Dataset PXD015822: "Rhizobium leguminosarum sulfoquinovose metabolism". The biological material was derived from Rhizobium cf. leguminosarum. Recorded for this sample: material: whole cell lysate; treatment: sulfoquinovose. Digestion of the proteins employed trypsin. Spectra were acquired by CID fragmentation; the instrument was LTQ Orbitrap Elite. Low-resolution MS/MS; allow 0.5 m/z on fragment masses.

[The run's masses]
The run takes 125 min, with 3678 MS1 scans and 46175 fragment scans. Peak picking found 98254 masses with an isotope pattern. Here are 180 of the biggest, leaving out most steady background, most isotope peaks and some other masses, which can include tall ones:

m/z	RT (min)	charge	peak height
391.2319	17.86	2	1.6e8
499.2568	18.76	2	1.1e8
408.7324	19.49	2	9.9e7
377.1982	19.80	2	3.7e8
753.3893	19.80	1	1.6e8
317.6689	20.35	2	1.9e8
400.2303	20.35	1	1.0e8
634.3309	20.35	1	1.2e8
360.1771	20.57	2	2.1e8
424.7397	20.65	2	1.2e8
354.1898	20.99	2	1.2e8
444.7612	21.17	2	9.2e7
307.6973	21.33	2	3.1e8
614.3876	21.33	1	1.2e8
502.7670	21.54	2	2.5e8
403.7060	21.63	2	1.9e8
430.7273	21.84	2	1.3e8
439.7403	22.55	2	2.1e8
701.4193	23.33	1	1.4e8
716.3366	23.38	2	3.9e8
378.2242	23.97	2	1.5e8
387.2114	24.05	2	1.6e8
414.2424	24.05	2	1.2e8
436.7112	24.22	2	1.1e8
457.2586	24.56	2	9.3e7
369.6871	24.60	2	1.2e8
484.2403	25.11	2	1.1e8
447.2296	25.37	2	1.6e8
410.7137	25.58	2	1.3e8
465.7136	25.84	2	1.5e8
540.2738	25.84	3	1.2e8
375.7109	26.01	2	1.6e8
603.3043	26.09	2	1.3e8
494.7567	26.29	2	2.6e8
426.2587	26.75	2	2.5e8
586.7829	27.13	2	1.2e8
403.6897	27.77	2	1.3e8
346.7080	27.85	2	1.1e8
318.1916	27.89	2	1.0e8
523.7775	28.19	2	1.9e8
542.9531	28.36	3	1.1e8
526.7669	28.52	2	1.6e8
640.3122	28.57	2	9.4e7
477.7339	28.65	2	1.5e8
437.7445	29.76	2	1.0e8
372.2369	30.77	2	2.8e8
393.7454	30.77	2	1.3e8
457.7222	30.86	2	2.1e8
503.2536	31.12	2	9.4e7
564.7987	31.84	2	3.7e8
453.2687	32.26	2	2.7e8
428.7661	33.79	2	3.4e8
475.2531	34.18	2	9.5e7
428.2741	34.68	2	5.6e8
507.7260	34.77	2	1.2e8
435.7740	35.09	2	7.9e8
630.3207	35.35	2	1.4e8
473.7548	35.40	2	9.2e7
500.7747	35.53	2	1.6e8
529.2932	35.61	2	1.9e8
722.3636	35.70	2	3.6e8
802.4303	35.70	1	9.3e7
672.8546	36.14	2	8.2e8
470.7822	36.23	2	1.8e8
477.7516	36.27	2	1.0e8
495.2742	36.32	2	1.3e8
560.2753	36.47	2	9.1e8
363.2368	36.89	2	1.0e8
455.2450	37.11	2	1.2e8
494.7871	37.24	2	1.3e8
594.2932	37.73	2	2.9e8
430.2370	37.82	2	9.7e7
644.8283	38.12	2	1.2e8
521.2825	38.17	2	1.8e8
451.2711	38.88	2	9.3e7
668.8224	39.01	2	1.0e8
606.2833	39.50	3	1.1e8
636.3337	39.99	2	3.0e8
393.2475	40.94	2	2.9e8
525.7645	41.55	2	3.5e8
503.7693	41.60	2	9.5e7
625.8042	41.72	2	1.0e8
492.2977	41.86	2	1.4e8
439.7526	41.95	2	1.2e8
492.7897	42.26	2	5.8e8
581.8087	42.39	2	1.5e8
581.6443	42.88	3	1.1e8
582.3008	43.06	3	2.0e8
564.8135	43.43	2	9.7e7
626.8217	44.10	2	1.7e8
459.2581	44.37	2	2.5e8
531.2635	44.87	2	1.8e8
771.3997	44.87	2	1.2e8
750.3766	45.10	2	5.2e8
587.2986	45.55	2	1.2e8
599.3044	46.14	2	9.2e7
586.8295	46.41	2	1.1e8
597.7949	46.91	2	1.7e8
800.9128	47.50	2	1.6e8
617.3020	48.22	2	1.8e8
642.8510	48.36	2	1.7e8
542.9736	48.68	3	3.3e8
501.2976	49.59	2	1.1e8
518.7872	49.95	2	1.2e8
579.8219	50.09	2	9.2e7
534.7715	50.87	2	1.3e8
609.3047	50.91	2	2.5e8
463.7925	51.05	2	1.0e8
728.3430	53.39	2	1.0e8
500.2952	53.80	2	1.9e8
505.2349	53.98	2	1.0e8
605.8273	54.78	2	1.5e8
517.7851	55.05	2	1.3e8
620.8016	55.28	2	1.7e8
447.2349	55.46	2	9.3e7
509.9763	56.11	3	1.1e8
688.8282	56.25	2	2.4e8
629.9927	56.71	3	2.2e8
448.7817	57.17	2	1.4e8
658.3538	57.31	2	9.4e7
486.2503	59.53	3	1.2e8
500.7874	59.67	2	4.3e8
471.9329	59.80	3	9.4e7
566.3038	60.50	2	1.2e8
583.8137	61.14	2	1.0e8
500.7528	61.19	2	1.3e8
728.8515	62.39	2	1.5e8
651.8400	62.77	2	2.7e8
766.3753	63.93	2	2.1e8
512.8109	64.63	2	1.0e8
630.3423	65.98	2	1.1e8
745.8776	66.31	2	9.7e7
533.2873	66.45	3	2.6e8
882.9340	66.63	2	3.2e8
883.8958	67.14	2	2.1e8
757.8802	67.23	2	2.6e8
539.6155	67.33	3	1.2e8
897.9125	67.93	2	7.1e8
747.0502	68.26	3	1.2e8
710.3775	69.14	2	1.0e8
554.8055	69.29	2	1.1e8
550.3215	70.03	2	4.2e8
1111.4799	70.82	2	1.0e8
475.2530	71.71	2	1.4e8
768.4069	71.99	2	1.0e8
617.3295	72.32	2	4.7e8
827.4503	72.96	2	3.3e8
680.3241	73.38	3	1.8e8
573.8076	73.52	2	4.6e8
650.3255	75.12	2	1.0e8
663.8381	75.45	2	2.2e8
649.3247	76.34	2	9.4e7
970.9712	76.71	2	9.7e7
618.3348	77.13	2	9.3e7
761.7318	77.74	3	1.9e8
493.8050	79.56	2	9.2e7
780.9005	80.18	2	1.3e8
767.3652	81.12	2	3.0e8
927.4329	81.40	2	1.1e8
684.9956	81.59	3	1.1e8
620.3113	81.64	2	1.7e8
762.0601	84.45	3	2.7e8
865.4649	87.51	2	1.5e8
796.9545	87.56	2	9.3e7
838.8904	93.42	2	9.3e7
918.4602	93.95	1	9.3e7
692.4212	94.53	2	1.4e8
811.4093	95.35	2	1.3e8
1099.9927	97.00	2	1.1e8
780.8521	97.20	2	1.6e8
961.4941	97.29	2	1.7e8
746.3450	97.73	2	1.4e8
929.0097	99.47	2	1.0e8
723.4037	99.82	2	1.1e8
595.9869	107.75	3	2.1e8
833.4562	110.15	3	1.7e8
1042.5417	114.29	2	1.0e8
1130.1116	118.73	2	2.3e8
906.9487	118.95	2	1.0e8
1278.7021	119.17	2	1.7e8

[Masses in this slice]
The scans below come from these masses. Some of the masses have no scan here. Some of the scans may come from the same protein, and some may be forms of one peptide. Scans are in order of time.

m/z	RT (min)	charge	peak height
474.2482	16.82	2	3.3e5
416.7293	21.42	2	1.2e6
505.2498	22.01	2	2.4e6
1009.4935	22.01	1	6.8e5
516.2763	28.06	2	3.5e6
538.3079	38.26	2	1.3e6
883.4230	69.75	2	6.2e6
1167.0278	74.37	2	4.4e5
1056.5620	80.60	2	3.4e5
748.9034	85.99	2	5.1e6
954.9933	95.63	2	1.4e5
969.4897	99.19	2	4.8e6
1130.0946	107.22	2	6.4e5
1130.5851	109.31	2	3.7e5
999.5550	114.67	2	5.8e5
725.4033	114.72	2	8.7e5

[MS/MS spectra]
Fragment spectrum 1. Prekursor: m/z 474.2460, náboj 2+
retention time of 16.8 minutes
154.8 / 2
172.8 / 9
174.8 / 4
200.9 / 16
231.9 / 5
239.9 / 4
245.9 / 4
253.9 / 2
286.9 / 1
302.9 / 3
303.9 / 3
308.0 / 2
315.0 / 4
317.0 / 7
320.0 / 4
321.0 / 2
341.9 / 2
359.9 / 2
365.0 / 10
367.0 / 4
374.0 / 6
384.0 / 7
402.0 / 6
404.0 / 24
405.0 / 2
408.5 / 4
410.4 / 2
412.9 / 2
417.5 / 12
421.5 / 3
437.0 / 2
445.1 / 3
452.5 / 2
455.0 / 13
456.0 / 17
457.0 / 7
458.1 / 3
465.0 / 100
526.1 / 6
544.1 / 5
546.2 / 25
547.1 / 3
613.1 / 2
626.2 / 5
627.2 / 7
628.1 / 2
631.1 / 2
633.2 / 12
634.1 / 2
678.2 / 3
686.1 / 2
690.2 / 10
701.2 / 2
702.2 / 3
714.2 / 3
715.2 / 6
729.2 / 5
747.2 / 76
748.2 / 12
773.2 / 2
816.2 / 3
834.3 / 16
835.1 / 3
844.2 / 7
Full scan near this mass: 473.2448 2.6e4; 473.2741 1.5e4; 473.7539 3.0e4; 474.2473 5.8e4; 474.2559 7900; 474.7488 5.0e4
Peptide matches:
1. LSGGSAASAAR (prob. 0.99)
Identified fragments: 172.8 = a2 | 174.8 = y1 | 200.9 = b2 | 239.9 = b3-H2O | 245.9 = y2 | 315.0 = b4 | 317.0 = y3 | 365.0 = y9-H2O²⁺ | 384.0 = b5-H2O | 402.0 = b5 | 404.0 = y4 | 405.0 = y4 13C | 417.5 = y10²⁺ | 445.1 = a6 | 455.0 = b6-H2O | 456.0 = b6-NH3 | 457.0 = b6-NH3 13C | 465.0 = precursor-H2O²⁺ | 526.1 = b7-H2O | 544.1 = b7 | 546.2 = y6 | 547.1 = y6 13C | 613.1 = b8-H2O | 631.1 = b8 | 633.2 = y7 | 634.1 = y7 13C | 690.2 = y8 | 702.2 = b9 | 729.2 = y9-H2O | 747.2 = y9 | 748.2 = y9 13C | 773.2 = b10 | 816.2 = y10-H2O | 834.3 = y10 | 835.1 = y10 13C

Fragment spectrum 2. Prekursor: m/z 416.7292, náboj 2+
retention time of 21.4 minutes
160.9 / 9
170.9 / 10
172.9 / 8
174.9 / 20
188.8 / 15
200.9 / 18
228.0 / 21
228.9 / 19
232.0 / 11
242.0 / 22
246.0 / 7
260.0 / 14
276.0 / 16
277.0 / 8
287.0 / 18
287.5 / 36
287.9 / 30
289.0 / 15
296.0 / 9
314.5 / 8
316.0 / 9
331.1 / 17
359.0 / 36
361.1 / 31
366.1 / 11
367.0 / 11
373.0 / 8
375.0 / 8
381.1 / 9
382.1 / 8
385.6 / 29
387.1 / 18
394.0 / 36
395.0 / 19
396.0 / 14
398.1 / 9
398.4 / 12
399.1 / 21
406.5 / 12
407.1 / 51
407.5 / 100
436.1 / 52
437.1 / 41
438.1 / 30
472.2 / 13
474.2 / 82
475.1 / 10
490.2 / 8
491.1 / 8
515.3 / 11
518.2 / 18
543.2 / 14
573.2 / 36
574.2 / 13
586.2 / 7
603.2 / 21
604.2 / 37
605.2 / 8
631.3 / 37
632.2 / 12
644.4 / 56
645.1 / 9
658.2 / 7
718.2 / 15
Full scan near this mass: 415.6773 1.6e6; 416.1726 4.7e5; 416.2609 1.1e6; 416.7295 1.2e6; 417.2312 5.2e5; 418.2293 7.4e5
Peptide matches:
1. TSAVLEGR (prob. 0.95)
Identified fragments: 160.9 = a2 | 170.9 = b2-H2O | 232.0 = a3 or y2 | 242.0 = b3-H2O | 260.0 = b3 | 359.0 = b4 | 361.1 = y3 | 366.1 = y7²⁺ | 407.5 = precursor-H2O²⁺ | 472.2 = b5 | 474.2 = y4 | 475.1 = y4 13C | 573.2 = y5 | 574.2 = y5 13C | 644.4 = y6 | 658.2 = b7

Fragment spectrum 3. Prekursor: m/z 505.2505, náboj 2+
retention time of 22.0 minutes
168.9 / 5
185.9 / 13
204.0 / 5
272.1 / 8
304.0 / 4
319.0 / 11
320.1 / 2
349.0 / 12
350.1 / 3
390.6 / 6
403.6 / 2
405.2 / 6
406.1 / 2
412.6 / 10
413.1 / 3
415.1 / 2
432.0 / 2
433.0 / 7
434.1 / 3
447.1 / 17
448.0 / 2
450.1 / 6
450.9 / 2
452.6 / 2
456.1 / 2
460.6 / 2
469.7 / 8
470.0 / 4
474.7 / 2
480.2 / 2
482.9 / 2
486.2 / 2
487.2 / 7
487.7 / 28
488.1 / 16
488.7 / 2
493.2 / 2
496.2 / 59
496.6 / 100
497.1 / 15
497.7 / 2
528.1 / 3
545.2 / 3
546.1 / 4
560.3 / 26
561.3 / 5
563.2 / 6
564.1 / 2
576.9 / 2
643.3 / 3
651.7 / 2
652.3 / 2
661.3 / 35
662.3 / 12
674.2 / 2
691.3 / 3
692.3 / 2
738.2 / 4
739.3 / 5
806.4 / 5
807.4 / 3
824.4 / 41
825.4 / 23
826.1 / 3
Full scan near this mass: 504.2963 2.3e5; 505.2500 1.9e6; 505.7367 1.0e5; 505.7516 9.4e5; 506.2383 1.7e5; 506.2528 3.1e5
Peptide matches:
1. ANYTLQDGK (prob. 0.99)
Identified fragments: 185.9 = b2 | 204.0 = y2 | 319.0 = y3 | 349.0 = b3 | 350.1 = b3 13C | 412.6 = y7²⁺ | 433.0 = b4-NH3 | 447.1 = y4 | 448.0 = y4 13C | 450.1 = b4 | 469.7 = y8²⁺ | 496.6 = precursor-H2O²⁺ | 545.2 = b5-H2O | 546.1 = b5-NH3 | 560.3 = y5 | 561.3 = y5 13C | 563.2 = b5 | 564.1 = b5 13C | 643.3 = y6-H2O | 661.3 = y6 | 662.3 = y6 13C | 674.2 = b6-NH3 | 691.3 = b6 | 692.3 = b6 13C | 824.4 = y7 | 825.4 = y7 13C

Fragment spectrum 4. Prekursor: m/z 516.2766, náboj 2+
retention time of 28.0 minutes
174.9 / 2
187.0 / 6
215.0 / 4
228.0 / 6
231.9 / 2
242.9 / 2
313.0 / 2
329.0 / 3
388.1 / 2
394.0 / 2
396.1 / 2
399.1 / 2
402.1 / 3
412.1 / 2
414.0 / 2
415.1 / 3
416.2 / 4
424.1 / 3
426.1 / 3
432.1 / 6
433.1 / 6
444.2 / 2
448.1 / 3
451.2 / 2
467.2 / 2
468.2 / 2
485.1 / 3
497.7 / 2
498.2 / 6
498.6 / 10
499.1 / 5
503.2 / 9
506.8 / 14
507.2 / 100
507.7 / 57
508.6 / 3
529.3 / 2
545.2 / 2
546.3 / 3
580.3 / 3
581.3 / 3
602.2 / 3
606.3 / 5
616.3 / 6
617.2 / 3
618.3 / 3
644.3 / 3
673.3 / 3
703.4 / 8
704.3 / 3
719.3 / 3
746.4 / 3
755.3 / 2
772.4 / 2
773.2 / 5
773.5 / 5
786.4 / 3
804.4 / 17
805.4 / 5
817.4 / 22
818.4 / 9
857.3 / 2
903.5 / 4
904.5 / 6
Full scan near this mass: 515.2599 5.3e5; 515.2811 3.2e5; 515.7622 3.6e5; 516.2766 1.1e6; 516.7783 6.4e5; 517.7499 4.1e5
Peptide matches:
1. INTSLDAAAR (prob. 0.99)
Identified fragments: 228.0 = b2 | 399.1 = b4-NH3 | 416.2 = b4 | 485.1 = y5-H2O | 503.2 = y5 | 507.2 = precursor-H2O²⁺ | 529.3 = b5 | 644.3 = b6 | 703.4 = y7 | 704.3 = y7 13C | 804.4 = y8 | 805.4 = y8 13C | 857.3 = b9

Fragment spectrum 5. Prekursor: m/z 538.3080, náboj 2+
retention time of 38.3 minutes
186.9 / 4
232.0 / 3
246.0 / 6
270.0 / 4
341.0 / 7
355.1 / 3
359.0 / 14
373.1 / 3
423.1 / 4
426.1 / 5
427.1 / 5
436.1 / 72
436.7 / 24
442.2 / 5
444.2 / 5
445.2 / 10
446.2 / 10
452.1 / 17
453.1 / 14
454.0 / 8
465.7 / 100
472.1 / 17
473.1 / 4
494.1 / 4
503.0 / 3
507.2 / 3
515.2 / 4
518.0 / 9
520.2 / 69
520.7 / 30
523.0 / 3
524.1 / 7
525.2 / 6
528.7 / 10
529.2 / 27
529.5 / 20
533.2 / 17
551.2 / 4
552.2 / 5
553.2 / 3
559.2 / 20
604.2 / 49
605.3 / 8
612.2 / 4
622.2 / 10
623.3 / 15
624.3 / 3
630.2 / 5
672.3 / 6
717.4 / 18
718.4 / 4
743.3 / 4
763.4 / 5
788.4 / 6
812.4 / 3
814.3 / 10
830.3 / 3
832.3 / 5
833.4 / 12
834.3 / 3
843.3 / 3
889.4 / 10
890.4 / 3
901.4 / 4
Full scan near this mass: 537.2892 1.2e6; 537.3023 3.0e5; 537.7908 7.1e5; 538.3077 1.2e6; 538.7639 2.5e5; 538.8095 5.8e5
Peptide matches:
1. VSTALASSLAR (prob. 0.99)
Identified fragments: 186.9 = b2 | 246.0 = y2 | 270.0 = b3-H2O | 359.0 = y3 or b4 | 436.1 = y9-H2O²⁺ | 444.2 = a5 | 445.2 = y9²⁺ | 446.2 = y4 | 472.1 = b5 | 473.1 = b5 13C | 529.2 = precursor-H2O²⁺ | 533.2 = y5 | 604.2 = y6 | 605.3 = y6 13C | 612.2 = b7-H2O | 630.2 = b7 | 717.4 = y7 | 718.4 = y7 13C | 788.4 = y8 | 812.4 = b9-H2O | 830.3 = b9 | 889.4 = y9 | 890.4 = y9 13C | 901.4 = b10

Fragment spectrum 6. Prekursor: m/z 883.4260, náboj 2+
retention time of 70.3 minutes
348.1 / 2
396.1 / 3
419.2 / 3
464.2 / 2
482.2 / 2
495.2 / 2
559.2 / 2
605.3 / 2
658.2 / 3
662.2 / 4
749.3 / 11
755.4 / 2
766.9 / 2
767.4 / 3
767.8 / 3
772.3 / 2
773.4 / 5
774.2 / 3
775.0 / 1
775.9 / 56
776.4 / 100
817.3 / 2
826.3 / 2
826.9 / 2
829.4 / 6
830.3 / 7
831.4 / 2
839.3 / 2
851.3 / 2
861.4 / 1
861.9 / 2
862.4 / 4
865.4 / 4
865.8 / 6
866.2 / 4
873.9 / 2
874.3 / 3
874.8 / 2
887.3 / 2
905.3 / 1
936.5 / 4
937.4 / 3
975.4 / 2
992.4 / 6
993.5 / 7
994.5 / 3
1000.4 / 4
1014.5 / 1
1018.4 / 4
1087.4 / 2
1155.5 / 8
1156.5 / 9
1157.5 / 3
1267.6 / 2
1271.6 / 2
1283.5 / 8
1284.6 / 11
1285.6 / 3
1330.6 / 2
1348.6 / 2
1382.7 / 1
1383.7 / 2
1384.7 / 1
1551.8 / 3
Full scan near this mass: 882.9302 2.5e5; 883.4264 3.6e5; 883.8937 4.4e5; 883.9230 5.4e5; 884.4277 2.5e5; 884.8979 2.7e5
Peptide matches: not identified

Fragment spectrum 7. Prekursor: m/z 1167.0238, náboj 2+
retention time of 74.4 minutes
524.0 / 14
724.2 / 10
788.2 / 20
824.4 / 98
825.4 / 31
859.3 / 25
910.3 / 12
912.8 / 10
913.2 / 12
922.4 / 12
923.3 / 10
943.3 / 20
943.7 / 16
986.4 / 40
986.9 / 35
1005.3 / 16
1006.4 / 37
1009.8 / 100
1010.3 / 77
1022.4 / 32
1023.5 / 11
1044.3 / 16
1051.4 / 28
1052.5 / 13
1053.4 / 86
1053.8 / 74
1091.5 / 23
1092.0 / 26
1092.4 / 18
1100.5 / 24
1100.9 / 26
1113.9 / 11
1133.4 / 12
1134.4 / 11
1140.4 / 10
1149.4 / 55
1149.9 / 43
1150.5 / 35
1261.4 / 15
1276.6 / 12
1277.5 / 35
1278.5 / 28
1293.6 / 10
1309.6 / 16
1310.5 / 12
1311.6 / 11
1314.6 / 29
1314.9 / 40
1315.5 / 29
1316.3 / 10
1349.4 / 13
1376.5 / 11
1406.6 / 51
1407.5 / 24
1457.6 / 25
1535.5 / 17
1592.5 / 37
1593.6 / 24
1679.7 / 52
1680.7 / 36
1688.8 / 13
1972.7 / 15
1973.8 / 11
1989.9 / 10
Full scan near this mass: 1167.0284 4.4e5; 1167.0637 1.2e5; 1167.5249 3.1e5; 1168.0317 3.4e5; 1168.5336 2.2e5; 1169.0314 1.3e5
Peptide matches:
1. QVSPELSGEGAQQYAC(+57.02)HFPLD (prob. 0.99)
Identified fragments: 524.0 = b5-NH3 | 724.2 = b7-NH3 | 788.2 = y6 | 859.3 = y7 | 910.3 = b9-NH3 | 1005.3 = y8-NH3 | 1009.8 = y18²⁺ | 1022.4 = y8 | 1023.5 = y8 13C | 1053.4 = y19²⁺ | 1100.5 = b20²⁺ | 1133.4 = y9-NH3 | 1134.4 = y9-NH3 13C | 1150.5 = y9 | 1261.4 = y10-NH3 | 1278.5 = y10 | 1293.6 = b13-H2O | 1311.6 = b13 | 1349.4 = y11 | 1406.6 = y12 | 1407.5 = y12 13C | 1457.6 = b14-NH3 | 1535.5 = y13 | 1592.5 = y14 | 1593.6 = y14 13C | 1679.7 = y15 | 1680.7 = y15 13C | 1972.7 = b18-NH3 | 1973.8 = b18-NH3 13C | 1989.9 = b18

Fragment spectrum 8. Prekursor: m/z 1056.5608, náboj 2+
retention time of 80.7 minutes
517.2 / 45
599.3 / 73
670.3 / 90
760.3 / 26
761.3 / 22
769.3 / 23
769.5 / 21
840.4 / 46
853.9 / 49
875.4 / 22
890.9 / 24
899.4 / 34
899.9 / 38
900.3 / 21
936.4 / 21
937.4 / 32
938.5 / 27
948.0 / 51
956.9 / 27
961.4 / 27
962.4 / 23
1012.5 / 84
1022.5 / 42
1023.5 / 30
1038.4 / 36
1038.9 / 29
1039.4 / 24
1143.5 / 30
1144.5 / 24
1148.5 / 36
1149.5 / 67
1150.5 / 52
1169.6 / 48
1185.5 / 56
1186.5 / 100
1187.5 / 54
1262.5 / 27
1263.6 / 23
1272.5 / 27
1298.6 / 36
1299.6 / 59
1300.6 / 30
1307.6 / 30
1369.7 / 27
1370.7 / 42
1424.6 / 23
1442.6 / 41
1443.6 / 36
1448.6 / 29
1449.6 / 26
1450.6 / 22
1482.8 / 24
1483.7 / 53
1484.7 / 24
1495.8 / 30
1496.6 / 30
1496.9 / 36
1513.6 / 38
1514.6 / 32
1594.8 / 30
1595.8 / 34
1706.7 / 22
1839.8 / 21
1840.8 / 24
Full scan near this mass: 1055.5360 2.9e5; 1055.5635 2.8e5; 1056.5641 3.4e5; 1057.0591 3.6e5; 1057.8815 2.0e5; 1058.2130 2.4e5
Peptide matches:
1. VVDQ(+0.98)SVLAIYFDKDGVVSR via the M+1 peak (prob. 0.50)
2. VVDQSVLAIYFDKDGVVSR via the M+2 peak (prob. 0.40)
Deamidation and a 13C precursor both add about 1 Da.
Identified fragments (best match): 517.2 = y5 | 760.3 = y7 | 875.4 = y8 | 899.9 = y16²⁺ | 956.9 = y17²⁺ | 1022.5 = y9 | 1023.5 = y9 13C | 1185.5 = y10 | 1298.6 = y11 | 1369.7 = y12 | 1482.8 = y13 | 1594.8 = b14 | 1595.8 = b14 13C

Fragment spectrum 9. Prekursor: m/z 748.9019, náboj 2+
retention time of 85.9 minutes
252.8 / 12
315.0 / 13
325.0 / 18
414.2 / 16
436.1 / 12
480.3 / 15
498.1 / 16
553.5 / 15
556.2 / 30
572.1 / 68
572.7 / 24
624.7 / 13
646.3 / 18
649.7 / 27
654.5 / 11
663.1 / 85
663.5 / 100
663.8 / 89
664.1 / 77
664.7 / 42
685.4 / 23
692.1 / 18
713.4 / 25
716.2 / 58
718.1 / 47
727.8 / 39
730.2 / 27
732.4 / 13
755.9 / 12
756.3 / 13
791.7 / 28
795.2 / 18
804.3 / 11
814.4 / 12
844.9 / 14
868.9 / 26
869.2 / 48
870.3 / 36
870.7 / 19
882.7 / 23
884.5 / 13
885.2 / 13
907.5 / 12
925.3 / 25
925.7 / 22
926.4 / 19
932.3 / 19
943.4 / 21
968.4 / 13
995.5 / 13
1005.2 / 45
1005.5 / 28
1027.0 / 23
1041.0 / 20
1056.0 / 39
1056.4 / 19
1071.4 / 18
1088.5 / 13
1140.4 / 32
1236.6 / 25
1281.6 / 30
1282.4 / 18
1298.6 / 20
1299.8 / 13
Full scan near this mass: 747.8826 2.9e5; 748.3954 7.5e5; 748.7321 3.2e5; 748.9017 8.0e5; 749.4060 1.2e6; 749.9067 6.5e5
Peptide matches:
1. VVDQSVLAIYFDK (prob. 0.99)
Identified fragments: 414.2 = a4 | 572.1 = y4 | 649.7 = y11²⁺ | 685.4 = y5 | 756.3 = y6 | 869.2 = y7 | 907.5 = b9-H2O | 925.3 = b9 | 968.4 = y8 | 1071.4 = b10-NH3 | 1088.5 = b10 | 1298.6 = y11

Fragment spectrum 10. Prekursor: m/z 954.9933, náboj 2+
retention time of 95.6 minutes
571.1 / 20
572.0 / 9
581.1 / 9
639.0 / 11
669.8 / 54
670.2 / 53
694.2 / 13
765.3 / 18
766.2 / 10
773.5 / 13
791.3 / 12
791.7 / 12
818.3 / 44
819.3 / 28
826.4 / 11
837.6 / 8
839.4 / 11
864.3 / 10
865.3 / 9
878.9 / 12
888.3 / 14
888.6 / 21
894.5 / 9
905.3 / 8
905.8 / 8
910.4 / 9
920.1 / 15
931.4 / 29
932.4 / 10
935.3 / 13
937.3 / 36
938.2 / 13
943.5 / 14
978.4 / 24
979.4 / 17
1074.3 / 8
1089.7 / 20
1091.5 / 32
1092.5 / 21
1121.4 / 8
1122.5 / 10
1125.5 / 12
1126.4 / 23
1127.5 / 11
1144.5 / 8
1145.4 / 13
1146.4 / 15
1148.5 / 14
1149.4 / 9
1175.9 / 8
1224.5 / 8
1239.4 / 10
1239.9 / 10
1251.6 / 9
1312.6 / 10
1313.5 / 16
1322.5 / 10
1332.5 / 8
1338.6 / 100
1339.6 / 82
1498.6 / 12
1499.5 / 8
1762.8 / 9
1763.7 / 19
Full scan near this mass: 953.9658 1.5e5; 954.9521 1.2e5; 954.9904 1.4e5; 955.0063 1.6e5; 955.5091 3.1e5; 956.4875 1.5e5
Peptide matches: none found

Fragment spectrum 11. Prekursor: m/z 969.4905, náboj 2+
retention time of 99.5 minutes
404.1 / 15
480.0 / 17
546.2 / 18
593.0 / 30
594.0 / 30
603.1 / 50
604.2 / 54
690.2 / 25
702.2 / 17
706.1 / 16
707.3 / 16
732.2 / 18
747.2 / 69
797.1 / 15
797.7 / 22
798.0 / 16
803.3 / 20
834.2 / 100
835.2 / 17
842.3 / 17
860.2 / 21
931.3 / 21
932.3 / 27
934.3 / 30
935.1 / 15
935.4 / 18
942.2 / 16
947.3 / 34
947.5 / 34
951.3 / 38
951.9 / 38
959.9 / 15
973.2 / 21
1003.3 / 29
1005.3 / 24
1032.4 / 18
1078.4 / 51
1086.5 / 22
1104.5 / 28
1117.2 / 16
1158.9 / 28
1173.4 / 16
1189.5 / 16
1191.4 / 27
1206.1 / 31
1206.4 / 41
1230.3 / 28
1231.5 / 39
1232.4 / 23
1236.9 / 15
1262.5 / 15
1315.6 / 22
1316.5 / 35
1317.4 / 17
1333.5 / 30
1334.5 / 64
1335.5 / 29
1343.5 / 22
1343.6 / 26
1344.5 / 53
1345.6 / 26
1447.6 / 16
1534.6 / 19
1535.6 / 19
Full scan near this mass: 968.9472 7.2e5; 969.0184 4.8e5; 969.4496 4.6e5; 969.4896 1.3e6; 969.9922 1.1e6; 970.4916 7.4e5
Relative to scan 1, the neutral mass is about 990.49 Da heavier. Shared peaks include scan 1's y4, y6, y8, y9 and y10. Shifted by that mass: scan 1's b2 to 1191.4 (b10 here), b7 to 1534.6 (b15 here).
Peptide matches:
1. ELTFLQQMLSGGSAASAAR (prob. 0.99)
Identified fragments: 404.1 = y4 | 546.2 = y6 | 604.2 = b5 | 690.2 = y8 | 732.2 = b6 | 747.2 = y9 | 797.7 = y16²⁺ | 834.2 = y10 | 835.2 = y10 13C | 842.3 = b7-H2O | 860.2 = b7 | 947.5 = y11 | 973.2 = b8-H2O | 1078.4 = y12 | 1086.5 = b9-H2O | 1104.5 = b9 | 1173.4 = b10-H2O | 1191.4 = b10 | 1206.4 = y13 | 1334.5 = y14 | 1335.5 = y14 13C | 1447.6 = y15 | 1534.6 = b15 | 1535.6 = b15 13C

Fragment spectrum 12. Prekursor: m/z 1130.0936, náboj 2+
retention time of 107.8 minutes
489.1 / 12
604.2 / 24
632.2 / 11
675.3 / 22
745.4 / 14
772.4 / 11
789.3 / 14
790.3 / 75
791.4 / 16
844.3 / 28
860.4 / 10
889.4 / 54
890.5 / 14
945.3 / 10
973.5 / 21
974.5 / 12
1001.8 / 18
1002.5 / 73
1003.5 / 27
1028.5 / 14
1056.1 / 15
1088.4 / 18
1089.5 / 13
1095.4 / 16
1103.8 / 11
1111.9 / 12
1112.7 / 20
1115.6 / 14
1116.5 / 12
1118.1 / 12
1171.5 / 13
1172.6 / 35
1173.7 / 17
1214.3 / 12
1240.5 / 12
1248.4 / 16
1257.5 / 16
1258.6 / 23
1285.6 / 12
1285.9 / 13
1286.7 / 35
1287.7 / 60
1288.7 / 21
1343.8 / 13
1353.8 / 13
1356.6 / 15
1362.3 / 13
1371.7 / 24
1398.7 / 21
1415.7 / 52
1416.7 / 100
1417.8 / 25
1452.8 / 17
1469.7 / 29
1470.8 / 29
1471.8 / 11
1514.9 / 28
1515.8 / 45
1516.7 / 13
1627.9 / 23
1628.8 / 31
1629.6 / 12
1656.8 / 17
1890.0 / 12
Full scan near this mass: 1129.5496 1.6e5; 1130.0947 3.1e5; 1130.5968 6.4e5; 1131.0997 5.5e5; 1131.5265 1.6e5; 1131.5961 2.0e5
Peptide matches:
1. IPQGHAAIGAGQWAGTIGLDTPK (prob. 0.45)
2. VTRLNSSQAASVALNAVDTQGR via the M+1 peak (prob. 0.25)
More than one peptide fits the precursor and some of the fragments.
Identified fragments (best match): 604.2 = b6 | 675.3 = b7 | 844.3 = y8 | 973.5 = b11 | 974.5 = b11 13C | 1286.7 = y12 | 1287.7 = b13 | 1288.7 = b13 13C | 1343.8 = y13 | 1398.7 = b15-NH3 | 1415.7 = b15

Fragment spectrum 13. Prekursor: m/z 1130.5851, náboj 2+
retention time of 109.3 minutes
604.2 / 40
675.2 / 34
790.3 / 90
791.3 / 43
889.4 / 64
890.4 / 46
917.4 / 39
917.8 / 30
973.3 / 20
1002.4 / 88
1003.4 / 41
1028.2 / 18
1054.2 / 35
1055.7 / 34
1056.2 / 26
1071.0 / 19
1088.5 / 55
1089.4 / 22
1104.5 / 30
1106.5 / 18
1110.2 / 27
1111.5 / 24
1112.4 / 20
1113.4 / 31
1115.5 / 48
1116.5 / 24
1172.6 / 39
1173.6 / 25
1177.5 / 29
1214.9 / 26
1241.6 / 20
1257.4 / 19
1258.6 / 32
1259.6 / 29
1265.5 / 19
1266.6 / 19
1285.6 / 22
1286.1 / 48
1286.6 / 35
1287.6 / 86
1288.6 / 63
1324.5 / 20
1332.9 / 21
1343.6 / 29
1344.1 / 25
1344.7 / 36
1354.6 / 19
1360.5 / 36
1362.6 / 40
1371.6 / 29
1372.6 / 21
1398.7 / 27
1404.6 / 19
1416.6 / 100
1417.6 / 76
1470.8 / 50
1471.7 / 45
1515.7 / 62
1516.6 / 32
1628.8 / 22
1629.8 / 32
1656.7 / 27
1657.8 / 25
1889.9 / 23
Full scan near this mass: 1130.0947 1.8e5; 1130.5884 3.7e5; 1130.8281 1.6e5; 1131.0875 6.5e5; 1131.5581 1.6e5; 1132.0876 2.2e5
Peptide matches: unknown

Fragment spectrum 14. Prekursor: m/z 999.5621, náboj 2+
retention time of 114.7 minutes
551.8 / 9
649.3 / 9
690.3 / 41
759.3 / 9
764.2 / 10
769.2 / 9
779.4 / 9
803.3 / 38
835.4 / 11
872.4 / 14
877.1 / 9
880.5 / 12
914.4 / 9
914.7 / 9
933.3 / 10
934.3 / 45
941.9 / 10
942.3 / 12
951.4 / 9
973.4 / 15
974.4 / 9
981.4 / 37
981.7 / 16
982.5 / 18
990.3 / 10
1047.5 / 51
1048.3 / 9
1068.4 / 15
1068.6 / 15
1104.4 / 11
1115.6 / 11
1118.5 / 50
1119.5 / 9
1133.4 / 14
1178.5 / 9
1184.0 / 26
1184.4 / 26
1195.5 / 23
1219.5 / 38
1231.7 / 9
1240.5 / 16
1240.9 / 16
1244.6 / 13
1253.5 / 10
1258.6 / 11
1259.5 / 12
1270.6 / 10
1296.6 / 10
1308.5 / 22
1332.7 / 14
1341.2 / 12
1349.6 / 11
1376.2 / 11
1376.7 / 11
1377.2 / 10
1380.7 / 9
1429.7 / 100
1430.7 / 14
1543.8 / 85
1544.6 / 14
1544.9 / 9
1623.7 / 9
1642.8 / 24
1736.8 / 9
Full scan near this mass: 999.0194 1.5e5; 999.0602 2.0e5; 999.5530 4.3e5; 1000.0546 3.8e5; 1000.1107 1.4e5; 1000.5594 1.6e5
Peptide matches: not identified

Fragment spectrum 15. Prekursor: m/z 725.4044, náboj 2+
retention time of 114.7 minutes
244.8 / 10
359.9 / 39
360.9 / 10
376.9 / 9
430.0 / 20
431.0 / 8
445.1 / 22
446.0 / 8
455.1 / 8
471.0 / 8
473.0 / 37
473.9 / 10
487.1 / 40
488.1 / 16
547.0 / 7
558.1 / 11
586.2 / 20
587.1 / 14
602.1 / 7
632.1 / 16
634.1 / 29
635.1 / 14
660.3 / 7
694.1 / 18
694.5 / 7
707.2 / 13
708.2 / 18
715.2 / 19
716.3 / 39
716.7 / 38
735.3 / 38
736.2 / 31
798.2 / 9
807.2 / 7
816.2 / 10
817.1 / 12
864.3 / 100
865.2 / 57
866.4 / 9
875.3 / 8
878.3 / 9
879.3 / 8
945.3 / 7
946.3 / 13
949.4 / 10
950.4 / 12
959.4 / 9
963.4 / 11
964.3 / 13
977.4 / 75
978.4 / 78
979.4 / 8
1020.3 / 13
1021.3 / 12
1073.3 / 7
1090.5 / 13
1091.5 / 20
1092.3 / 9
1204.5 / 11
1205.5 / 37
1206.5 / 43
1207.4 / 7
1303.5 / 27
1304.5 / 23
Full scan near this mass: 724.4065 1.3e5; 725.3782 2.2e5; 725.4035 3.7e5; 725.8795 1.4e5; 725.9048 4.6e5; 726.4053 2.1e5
Peptide matches: none found

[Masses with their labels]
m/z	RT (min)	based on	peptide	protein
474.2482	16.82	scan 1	LSGGSAASAAR	Outer membrane protein assembly factor BamE domain-containing protein (A0A179B9W6)
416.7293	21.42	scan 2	TSAVLEGR	ABC transporter ATP-binding protein (A0A7Y2W8U6)
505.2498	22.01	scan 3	ANYTLQDGK	Outer membrane protein assembly factor BamE domain-containing protein (A0A179B9W6)
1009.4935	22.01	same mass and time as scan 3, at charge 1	ANYTLQDGK	Outer membrane protein assembly factor BamE domain-containing protein (A0A179B9W6)
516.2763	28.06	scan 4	INTSLDAAAR	ABC transporter ATP-binding protein (A0A7Y2W8U6)
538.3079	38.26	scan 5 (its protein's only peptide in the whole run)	VSTALASSLAR	MFS transporter (A0A179BRJ5) (rests on one peptide)
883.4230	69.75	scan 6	not assigned	-
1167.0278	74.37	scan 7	QVSPELSGEGAQQYAC(+57.02)HFPLD	ABC transporter ATP-binding protein (A0A7Y2W8U6)
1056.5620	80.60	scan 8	VVDQ(+0.98)SVLAIYFDKDGVVSR via the M+1 peak (uncertain)	Outer membrane protein assembly factor BamE domain-containing protein (A0A179B9W6)
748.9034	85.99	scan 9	VVDQSVLAIYFDK	Outer membrane protein assembly factor BamE domain-containing protein (A0A179B9W6)
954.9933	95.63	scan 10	not assigned	-
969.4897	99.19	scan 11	ELTFLQQMLSGGSAASAAR	Outer membrane protein assembly factor BamE domain-containing protein (A0A179B9W6)
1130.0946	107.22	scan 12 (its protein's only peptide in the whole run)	IPQGHAAIGAGQWAGTIGLDTPK (only a guess)	D-3-phosphoglycerate dehydrogenase (A0A7Z0DXR4), if the peptide is right (rests on one peptide)
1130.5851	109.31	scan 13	not assigned	-
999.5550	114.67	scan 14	not assigned	-
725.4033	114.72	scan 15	not assigned	-

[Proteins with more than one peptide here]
- Scans 1, 3, 8, 9 and 11: 5 peptides of Outer membrane protein assembly factor BamE domain-containing protein (A4U53_10370, A0A179B9W6, Rhizobium leguminosarum). These scans cover residues 98-116, 118-126 and 141-159 of its 177 residues.
- Scans 2, 4 and 7: 3 peptides of ABC transporter ATP-binding protein (HLI17_30815, A0A7Y2W8U6, Rhizobium laguerreae). These scans cover residues 2-9, 117-126 and 297-317 of its 317 residues.